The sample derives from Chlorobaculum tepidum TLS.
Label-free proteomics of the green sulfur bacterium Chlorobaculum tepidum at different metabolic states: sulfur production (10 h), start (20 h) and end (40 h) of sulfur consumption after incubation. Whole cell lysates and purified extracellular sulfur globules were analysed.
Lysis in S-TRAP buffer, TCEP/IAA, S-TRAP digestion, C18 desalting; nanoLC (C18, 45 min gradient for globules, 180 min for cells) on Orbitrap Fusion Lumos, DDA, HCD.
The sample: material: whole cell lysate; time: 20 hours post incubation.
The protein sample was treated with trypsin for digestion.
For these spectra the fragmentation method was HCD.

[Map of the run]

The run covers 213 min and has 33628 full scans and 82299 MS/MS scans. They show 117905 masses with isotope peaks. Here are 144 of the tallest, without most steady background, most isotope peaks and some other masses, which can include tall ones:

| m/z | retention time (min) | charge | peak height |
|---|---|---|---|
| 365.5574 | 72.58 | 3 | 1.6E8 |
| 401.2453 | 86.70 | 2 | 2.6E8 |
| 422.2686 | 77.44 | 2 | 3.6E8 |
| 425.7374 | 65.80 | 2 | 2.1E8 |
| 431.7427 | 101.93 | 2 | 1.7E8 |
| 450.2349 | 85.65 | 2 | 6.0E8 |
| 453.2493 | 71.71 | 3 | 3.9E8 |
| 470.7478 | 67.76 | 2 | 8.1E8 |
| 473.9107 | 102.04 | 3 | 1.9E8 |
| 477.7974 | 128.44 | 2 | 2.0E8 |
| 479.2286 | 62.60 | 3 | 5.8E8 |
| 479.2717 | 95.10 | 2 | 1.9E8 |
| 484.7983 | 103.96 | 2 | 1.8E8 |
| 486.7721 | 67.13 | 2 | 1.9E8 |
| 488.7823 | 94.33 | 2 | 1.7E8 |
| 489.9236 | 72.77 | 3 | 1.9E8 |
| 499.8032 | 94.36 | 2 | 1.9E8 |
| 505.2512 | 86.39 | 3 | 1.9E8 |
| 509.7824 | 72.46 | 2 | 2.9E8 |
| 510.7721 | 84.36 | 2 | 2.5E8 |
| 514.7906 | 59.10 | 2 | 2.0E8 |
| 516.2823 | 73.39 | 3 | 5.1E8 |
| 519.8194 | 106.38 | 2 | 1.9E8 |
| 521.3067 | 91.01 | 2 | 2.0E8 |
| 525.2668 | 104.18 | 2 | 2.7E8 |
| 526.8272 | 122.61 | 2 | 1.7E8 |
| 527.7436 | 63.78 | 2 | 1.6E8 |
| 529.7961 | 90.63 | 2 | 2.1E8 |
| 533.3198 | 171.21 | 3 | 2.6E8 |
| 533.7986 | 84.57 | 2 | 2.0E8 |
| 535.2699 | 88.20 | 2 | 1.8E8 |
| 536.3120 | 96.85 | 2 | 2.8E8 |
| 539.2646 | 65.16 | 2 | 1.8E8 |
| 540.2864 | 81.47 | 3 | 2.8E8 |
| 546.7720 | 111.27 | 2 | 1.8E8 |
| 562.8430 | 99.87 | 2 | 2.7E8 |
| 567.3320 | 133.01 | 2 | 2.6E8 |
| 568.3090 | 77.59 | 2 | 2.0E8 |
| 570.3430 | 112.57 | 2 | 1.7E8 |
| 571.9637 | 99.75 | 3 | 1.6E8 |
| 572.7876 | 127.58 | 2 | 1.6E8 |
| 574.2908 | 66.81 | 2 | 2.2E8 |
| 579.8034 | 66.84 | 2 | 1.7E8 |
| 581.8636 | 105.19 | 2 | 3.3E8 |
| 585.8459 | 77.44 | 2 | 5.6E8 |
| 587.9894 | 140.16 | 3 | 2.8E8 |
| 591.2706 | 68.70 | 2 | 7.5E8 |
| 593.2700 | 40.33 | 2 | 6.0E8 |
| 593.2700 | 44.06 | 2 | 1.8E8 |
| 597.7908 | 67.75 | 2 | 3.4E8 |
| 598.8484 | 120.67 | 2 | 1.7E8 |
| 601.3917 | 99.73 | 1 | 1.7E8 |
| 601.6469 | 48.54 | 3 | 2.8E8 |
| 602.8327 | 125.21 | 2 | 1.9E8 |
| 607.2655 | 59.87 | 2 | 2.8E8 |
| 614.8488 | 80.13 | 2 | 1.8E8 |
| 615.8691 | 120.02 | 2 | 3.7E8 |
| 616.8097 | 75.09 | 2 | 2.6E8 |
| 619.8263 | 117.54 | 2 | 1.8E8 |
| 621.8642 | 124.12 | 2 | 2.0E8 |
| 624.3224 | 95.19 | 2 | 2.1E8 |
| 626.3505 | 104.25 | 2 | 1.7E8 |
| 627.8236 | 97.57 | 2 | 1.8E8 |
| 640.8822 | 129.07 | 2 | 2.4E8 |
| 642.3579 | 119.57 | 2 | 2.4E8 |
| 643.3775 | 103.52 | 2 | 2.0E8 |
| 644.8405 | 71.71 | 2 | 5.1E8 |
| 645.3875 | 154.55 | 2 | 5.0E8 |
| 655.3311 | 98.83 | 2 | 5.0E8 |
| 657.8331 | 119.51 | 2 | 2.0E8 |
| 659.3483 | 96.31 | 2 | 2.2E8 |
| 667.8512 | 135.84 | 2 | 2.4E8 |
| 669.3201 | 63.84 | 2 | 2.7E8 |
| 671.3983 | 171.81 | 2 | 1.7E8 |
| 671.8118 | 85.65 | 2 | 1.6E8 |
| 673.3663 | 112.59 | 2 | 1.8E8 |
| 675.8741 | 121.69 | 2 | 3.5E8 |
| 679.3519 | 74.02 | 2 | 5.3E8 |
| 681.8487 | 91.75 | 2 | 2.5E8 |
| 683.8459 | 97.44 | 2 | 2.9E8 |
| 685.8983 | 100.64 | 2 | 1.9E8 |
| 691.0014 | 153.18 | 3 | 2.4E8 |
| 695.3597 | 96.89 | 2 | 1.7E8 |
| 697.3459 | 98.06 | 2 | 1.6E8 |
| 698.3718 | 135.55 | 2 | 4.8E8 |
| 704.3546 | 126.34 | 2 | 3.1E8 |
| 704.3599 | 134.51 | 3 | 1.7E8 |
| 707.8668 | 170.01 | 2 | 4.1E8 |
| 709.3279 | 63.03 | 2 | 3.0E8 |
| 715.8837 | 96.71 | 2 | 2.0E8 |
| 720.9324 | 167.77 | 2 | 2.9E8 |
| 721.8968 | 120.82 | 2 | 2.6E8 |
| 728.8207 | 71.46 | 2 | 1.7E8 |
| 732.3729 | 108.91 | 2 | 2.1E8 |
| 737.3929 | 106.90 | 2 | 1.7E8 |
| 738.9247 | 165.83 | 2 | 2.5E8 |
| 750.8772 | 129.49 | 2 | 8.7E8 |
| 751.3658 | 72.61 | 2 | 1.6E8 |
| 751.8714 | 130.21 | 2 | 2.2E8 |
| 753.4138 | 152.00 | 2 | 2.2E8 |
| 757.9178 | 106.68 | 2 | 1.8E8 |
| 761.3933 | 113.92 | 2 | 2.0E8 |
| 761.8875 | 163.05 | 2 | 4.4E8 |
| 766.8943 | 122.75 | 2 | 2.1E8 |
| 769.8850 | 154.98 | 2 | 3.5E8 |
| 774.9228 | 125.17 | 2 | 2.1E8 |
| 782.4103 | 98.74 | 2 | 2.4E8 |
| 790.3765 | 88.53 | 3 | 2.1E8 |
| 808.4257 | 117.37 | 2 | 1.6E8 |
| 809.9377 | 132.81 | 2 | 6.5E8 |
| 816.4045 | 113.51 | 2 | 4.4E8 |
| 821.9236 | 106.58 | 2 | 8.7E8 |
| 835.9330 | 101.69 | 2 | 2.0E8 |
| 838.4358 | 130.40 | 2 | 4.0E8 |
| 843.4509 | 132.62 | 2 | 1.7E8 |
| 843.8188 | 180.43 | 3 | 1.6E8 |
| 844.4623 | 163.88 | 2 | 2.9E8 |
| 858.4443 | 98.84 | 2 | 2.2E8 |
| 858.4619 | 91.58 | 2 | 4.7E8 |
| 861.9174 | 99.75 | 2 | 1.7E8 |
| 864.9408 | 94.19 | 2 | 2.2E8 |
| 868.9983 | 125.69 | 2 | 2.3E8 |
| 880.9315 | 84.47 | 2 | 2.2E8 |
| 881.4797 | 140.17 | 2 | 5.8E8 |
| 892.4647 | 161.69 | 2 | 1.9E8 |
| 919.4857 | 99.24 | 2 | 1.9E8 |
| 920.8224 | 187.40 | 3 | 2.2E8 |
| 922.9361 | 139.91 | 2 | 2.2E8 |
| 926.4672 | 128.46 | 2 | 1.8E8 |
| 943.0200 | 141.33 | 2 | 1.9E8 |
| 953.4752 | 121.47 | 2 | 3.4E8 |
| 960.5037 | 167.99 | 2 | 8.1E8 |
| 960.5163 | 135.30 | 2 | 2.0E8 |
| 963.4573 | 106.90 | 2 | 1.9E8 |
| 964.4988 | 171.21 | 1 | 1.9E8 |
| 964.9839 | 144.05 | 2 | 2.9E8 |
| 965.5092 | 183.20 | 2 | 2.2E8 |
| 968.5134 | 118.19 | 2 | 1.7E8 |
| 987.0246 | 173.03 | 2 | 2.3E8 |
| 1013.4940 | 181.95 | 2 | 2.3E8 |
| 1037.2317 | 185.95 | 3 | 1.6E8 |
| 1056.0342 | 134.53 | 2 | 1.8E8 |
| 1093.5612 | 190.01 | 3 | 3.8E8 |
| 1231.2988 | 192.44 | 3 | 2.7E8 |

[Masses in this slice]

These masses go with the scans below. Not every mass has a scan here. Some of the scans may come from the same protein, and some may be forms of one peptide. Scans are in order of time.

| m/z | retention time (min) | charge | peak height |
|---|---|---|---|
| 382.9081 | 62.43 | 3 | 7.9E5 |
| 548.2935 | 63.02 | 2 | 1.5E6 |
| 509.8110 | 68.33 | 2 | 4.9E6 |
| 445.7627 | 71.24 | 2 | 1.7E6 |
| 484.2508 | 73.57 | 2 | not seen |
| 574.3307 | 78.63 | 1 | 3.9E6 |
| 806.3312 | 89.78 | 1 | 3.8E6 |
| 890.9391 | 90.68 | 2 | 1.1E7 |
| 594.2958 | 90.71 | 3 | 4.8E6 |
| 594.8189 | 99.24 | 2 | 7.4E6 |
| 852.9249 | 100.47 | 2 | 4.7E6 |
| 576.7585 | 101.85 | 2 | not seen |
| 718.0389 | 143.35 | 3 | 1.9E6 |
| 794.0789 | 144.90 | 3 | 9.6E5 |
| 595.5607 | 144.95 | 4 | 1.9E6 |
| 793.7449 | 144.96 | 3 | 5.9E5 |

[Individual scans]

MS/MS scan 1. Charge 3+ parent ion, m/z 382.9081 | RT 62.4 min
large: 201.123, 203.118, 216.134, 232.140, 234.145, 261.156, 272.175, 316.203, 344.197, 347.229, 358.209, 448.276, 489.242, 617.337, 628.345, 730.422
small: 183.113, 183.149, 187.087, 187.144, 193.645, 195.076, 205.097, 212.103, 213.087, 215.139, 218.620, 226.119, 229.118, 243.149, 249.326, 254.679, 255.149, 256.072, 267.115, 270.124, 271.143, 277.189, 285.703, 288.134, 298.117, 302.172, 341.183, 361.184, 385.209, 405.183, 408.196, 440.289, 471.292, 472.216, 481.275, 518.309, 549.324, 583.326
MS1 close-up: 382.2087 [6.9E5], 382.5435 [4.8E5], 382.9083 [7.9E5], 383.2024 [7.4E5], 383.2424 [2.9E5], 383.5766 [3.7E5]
Top candidate: KKVELTTLSK
How sure: 75%
Matched peaks: 234.145 -> y2 | 347.229 -> y3 | 448.276 -> y4 | 549.324 -> y5 | 216.134 -> y2-H2O
Probable co-eluting peptide: VEWIKQEGR, 3+, precursor 382.21. Ions: 229.118 -> b2 | 232.140 -> y2 | 361.184 -> y3 | 489.242 -> y4 | 617.337 -> y5 | 730.422 -> y6

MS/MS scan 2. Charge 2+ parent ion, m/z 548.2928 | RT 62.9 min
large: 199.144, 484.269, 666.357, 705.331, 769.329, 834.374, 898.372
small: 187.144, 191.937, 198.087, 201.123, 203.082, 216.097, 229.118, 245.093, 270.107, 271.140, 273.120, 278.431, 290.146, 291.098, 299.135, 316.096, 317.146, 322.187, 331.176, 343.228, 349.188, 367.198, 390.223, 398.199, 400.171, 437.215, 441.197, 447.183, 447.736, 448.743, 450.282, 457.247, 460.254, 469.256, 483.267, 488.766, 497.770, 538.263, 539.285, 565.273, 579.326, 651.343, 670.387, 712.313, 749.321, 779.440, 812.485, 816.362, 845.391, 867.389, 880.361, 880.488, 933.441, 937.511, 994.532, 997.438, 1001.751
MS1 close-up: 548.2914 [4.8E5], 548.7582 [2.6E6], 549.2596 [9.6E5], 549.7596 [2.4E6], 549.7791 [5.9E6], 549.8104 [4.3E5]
Top candidate: TGGTLSEFRK
How sure: 99%
Matched peaks: 450.282 -> y3 | 579.326 -> y4 | 666.357 -> y5 | 779.440 -> y6 | 390.223 -> y6++ | 880.488 -> y7 | 937.511 -> y8 | 469.256 -> y8++ | 994.532 -> y9 | 497.770 -> y9++ | 216.097 -> b3 | 317.146 -> b4 | 460.254 -> y8-H2O++ | 488.766 -> y9-H2O++ | 198.087 -> b3-H2O | 299.135 -> b4-H2O | 539.285 -> prec-H2O++

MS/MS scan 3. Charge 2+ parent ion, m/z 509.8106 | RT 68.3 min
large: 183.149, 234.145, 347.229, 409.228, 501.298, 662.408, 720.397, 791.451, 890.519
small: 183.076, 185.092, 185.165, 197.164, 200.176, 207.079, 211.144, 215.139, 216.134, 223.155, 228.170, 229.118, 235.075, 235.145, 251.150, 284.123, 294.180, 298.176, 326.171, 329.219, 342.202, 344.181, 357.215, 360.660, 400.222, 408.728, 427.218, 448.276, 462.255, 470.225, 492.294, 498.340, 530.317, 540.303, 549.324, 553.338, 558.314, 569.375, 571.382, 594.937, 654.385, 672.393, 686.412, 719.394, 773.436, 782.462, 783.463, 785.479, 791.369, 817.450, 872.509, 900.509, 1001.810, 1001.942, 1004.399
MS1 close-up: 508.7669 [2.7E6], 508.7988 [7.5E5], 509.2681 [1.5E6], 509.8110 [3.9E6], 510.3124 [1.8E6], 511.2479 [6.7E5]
Top candidate: KVELTTLSK
How sure: 99%
Matched peaks: 234.145 -> y2 | 347.229 -> y3 | 448.276 -> y4 | 549.324 -> y5 | 662.408 -> y6 | 791.451 -> y7 | 890.519 -> y8 | 228.170 -> b2 | 357.215 -> b3 | 672.393 -> b6 | 785.479 -> b7 | 872.509 -> b8 | 216.134 -> y2-H2O | 773.436 -> y7-H2O | 211.144 -> b2-NH3 | 553.338 -> b5-H2O | 654.385 -> b6-H2O | 200.176 -> a2 | 329.219 -> a3 | 501.298 -> prec-NH3++ | 215.139 -> internal LT | 229.118 -> internal VE | 326.171 -> internal ELT-H2O | 342.202 -> internal VEL | 344.181 -> internal ELT

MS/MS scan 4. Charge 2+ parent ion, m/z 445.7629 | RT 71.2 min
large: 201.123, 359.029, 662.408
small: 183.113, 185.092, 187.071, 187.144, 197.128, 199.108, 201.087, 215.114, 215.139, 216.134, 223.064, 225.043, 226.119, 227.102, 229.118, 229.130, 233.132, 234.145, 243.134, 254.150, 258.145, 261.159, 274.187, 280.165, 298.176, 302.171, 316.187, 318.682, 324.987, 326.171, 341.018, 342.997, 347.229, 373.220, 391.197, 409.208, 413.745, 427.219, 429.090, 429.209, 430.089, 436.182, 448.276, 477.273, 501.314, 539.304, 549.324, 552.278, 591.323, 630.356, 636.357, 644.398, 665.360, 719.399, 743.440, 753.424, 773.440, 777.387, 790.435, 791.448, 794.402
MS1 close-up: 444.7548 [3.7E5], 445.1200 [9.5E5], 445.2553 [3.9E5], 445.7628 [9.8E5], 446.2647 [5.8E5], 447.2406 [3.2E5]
Compared with scan 3, this peptide measures about 128.10 Da lighter. The peaks in common include that scan's y2, y3, y4, y5, y6 and y7. Moved by the same mass: that scan's b3 to 229.118 (b2 here).
Top candidate: VELTTLSK
How sure: 99%
Matched peaks: 234.145 -> y2 | 347.229 -> y3 | 448.276 -> y4 | 549.324 -> y5 | 662.408 -> y6 | 791.448 -> y7 | 229.118 -> b2 | 216.134 -> y2-H2O | 644.398 -> y6-H2O | 773.440 -> y7-H2O | 201.123 -> a2 | 298.176 -> internal LTT-H2O | 302.171 -> internal TLS | 316.187 -> internal LTT

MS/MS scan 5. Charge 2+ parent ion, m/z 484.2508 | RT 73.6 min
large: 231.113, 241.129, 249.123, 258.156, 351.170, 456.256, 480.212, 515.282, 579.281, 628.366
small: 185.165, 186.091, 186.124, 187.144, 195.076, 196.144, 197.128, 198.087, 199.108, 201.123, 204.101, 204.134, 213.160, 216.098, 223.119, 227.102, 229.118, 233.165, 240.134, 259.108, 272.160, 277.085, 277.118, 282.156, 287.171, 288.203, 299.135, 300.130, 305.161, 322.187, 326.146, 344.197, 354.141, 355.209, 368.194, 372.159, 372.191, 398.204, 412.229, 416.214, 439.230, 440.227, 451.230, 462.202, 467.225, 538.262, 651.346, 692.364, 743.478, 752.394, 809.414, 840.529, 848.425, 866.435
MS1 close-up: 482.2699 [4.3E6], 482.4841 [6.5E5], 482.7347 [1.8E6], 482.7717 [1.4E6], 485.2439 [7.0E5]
Compared with scan 2, the neutral mass is about 128.08 Da lighter. The peaks in common include scan 2's b3. Shifted by that mass: that scan's y4 to 451.230 (y3 here), y5 to 538.262 (y4 here), y6 to 651.346 (y5 here), y7 to 752.394 (y6 here), y8 to 809.414 (y7 here).
Top candidate: TGGTLSEFR
How sure: 90%
Matched peaks: 322.187 -> y2 | 451.230 -> y3 | 538.262 -> y4 | 651.346 -> y5 | 752.394 -> y6 | 809.414 -> y7 | 866.435 -> y8 | 216.098 -> b3 | 305.161 -> y2-NH3 | 848.425 -> y8-H2O | 198.087 -> b3-H2O | 299.135 -> b4-H2O

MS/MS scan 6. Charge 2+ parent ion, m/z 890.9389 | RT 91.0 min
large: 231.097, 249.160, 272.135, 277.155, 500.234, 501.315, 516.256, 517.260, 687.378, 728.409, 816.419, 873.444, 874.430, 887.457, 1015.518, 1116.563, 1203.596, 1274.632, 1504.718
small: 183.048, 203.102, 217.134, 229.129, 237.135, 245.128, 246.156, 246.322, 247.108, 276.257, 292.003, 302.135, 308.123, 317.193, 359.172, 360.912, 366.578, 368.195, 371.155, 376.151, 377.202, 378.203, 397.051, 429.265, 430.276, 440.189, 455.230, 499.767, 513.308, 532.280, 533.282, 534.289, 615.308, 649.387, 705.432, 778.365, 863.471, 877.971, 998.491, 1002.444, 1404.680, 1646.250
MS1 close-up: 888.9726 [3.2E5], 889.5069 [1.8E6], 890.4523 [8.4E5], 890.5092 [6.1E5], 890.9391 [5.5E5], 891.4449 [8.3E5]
Top candidate: IYTEASTQAEADALAAR
How sure: 99%
Matched peaks: 246.156 -> y2 | 317.193 -> y3 | 430.276 -> y4 | 501.315 -> y5 | 687.378 -> y7 | 816.419 -> y8 | 887.457 -> y9 | 1015.518 -> y10 | 1116.563 -> y11 | 1203.596 -> y12 | 1274.632 -> y13 | 1504.718 -> y15 | 277.155 -> b2 | 378.203 -> b3 | 229.129 -> y2-NH3 | 998.491 -> y10-NH3 | 249.160 -> a2 | 203.102 -> internal TE-CO | 231.097 -> internal TE | 302.135 -> internal TEA

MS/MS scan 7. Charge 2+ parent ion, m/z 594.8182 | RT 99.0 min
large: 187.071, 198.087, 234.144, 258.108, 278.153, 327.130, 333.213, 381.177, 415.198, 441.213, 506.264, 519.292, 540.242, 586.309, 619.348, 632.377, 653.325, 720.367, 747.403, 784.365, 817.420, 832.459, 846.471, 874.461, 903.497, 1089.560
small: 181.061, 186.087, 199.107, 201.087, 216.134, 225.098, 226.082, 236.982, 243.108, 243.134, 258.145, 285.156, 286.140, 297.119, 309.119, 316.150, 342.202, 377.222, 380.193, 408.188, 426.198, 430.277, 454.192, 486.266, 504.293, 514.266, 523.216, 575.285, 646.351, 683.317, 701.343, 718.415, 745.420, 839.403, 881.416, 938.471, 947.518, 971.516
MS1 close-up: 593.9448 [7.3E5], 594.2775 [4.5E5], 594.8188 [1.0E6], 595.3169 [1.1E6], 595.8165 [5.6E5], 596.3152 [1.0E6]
Top candidate: VGEANVIEVMK
How sure: 99%
Matched peaks: 278.153 -> y2 | 377.222 -> y3 | 506.264 -> y4 | 619.348 -> y5 | 718.415 -> y6 | 832.459 -> y7 | 903.497 -> y8 | 1089.560 -> y10 | 286.140 -> b3 | 454.192 -> b5-NH3 | 258.145 -> a3 | 586.309 -> prec-NH3++ | 258.108 -> internal GEA | 285.156 -> internal ANV | 342.202 -> internal VIE
Probable co-eluting peptide: QNTVDLWVSK, 2+, precursor 595.32. Ions: 234.144 -> y2 | 243.108 -> b2 | 333.213 -> y3 | 519.292 -> y4 | 632.377 -> y5 | 747.403 -> y6 | 846.471 -> y7 | 947.518 -> y8

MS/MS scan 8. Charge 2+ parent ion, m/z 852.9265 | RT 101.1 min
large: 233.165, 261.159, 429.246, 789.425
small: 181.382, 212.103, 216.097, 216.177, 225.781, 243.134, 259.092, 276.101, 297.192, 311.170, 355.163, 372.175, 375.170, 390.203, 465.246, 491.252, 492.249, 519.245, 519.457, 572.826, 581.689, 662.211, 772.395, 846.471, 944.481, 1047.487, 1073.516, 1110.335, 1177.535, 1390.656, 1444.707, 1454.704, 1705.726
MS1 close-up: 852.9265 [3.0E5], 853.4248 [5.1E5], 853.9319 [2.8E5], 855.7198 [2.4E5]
Top candidate: FIEEIETAASANPAKN
How sure: 99%
Matched peaks: 429.246 -> y4 | 772.395 -> y8 | 944.481 -> y10 | 1073.516 -> y11 | 261.159 -> b2 | 390.203 -> b3 | 519.245 -> b4 | 1444.707 -> b14 | 233.165 -> a2 | 491.252 -> a4 | 297.192 -> internal PAK | 372.175 -> internal IEE

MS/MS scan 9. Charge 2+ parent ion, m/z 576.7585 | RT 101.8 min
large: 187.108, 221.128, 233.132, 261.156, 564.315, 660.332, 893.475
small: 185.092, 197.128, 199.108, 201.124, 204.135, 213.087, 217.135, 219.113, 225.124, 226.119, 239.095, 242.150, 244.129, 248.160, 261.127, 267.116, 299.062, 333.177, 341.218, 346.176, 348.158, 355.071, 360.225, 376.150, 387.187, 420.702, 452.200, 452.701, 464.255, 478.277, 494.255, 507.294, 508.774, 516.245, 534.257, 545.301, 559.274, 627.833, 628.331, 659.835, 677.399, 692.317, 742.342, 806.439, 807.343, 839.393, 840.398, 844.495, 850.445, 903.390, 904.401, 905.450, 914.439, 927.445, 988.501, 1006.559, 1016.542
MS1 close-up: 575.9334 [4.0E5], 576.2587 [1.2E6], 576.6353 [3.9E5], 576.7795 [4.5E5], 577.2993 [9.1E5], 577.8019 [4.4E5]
Top candidate: no reliable match

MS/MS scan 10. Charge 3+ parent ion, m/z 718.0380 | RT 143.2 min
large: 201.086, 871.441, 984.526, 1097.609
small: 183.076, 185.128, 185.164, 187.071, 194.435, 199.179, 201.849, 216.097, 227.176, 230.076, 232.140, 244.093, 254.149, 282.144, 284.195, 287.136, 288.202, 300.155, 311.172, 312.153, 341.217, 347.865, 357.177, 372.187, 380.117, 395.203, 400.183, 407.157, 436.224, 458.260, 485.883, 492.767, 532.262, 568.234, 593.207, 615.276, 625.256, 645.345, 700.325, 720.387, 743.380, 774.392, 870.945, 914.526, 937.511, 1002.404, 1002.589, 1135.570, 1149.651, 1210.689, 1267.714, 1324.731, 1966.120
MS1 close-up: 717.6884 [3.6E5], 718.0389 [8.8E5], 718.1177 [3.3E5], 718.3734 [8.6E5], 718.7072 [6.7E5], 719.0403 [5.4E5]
Top candidate: EAVIGGEGN[+0.9840]GGIILPELHYGR
How sure: 90%
Matched peaks: 232.140 -> y2 | 395.203 -> y3 | 532.262 -> y4 | 645.345 -> y5 | 774.392 -> y6 | 871.441 -> y7 | 436.224 -> y7++ | 984.526 -> y8 | 492.767 -> y8++ | 1097.609 -> y9 | 1210.689 -> y10 | 1267.714 -> y11 | 1324.731 -> y12 | 720.387 -> y13++ | 201.086 -> b2 | 300.155 -> b3 | 183.076 -> b2-H2O | 282.144 -> b3-H2O | 870.945 -> b18-NH3++ | 187.071 -> internal GE | 199.179 -> internal II-CO | 227.176 -> internal II | 230.076 -> internal GN[+0.9840]G | 244.093 -> internal GGE | 284.195 -> internal AVI | 341.217 -> internal AVIG | 357.177 -> internal IGGE

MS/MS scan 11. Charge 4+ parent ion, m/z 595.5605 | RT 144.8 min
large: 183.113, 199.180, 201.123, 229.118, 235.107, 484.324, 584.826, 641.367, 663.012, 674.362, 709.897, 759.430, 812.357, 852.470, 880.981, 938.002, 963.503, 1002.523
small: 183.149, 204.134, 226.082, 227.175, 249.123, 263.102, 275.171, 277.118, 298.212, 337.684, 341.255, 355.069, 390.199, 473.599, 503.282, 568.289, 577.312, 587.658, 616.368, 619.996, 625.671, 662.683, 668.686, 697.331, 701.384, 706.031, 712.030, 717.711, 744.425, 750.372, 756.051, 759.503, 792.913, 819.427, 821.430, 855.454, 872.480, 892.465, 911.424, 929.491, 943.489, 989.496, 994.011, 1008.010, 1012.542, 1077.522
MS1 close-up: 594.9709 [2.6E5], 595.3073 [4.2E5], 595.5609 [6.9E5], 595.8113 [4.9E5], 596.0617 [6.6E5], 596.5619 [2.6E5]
Top candidate: LDFENGWVHLRPSNTEPIVR
How sure: 99%
Matched peaks: 484.324 -> y4 | 1012.542 -> y9 | 584.826 -> y10++ | 641.367 -> y11++ | 709.897 -> y12++ | 473.599 -> y12+++ | 759.430 -> y13++ | 852.470 -> y14++ | 880.981 -> y15++ | 587.658 -> y15+++ | 938.002 -> y16++ | 625.671 -> y16+++ | 1002.523 -> y17++ | 668.686 -> y17+++ | 717.711 -> y18+++ | 756.051 -> y19+++ | 229.118 -> b2 | 701.384 -> y12-NH3++ | 929.491 -> y16-NH3++ | 994.011 -> y17-NH3++ | 201.123 -> a2 | 235.107 -> internal DF-CO | 249.123 -> internal FE-CO | 263.102 -> internal DF | 277.118 -> internal FE
Probable co-eluting peptide: LLAAFPPFASR, 2+, precursor 595.34. Ions: 227.175 -> b2 | 298.212 -> b3 | 577.312 -> y5 | 674.362 -> y6 | 821.430 -> y7 | 892.465 -> y8 | 963.503 -> y9

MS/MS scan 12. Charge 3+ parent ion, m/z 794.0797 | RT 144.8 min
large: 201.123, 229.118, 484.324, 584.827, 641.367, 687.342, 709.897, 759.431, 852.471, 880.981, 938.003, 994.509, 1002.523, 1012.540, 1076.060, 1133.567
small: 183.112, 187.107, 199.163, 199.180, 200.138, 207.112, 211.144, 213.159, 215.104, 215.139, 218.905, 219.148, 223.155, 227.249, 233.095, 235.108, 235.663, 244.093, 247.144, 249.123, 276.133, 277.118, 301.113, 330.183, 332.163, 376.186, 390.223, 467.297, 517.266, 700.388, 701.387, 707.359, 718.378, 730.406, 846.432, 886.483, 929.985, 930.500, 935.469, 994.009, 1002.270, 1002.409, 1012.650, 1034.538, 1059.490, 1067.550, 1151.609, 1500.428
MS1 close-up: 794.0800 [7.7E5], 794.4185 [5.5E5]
Top candidate: LDFENGWVHLRPSNTEPIVR at M+1
How sure: 99%
Matched peaks: 484.324 -> y4 | 1012.540 -> y9 | 584.827 -> y10++ | 641.367 -> y11++ | 709.897 -> y12++ | 759.431 -> y13++ | 852.471 -> y14++ | 880.981 -> y15++ | 938.003 -> y16++ | 1002.523 -> y17++ | 1076.060 -> y18++ | 1133.567 -> y19++ | 229.118 -> b2 | 376.186 -> b3 | 467.297 -> y4-NH3 | 1151.609 -> y10-NH3 | 701.387 -> y12-NH3++ | 994.009 -> y17-NH3++ | 1067.550 -> y18-NH3++ | 201.123 -> a2 | 211.144 -> internal PI | 213.159 -> internal IV | 244.093 -> internal EN | 249.123 -> internal FE-CO | 277.118 -> internal FE | 301.113 -> internal ENG | 994.509 -> y17-NH3++ isotope

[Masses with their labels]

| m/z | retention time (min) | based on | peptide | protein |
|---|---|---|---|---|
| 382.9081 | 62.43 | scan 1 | KKVELTTLSK (uncertain) | Phosphoglucomutase/phosphomannomutase family protein (Q8KFR2), if the peptide is right |
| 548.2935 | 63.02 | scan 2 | TGGTLSEFRK | Phosphoglucomutase/phosphomannomutase family protein (Q8KFR2) |
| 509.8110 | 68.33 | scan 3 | KVELTTLSK | Phosphoglucomutase/phosphomannomutase family protein (Q8KFR2) |
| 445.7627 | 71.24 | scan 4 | VELTTLSK | Phosphoglucomutase/phosphomannomutase family protein (Q8KFR2) |
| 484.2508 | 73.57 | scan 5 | TGGTLSEFR | Phosphoglucomutase/phosphomannomutase family protein (Q8KFR2) |
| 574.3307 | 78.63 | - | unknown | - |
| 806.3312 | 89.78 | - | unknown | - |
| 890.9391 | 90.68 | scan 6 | IYTEASTQAEADALAAR | Phosphoglucomutase/phosphomannomutase family protein (Q8KFR2) |
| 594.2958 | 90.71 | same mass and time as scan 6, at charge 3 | IYTEASTQAEADALAAR | Phosphoglucomutase/phosphomannomutase family protein (Q8KFR2) |
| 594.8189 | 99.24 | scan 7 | VGEANVIEVMK | Phosphoglucomutase/phosphomannomutase family protein (Q8KFR2) |
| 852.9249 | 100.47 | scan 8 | FIEEIETAASANPAKN | Phosphoglucomutase/phosphomannomutase family protein (Q8KFR2) |
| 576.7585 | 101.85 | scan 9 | unknown | - |
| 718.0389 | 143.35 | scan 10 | EAVIGGEGN[+0.9840]GGIILPELHYGR | Phosphoglucomutase/phosphomannomutase family protein (Q8KFR2) |
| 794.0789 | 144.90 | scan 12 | LDFENGWVHLRPSNTEPIVR at M+1 | Phosphoglucomutase/phosphomannomutase family protein (Q8KFR2) |
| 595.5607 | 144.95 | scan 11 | LDFENGWVHLRPSNTEPIVR | Phosphoglucomutase/phosphomannomutase family protein (Q8KFR2) |
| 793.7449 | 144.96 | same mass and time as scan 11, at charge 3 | LDFENGWVHLRPSNTEPIVR | Phosphoglucomutase/phosphomannomutase family protein (Q8KFR2) |

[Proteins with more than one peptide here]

- Scans 2, 3, 4, 5, 6, 7, 8, 10, 11 and 12: 9 peptides of Phosphoglucomutase/phosphomannomutase family protein (CT0260, Q8KFR2). These scans cover residues 316-326, 329-349, 369-378, 389-397 and 424-476 of its 476 residues. Scan 1 may belong here too.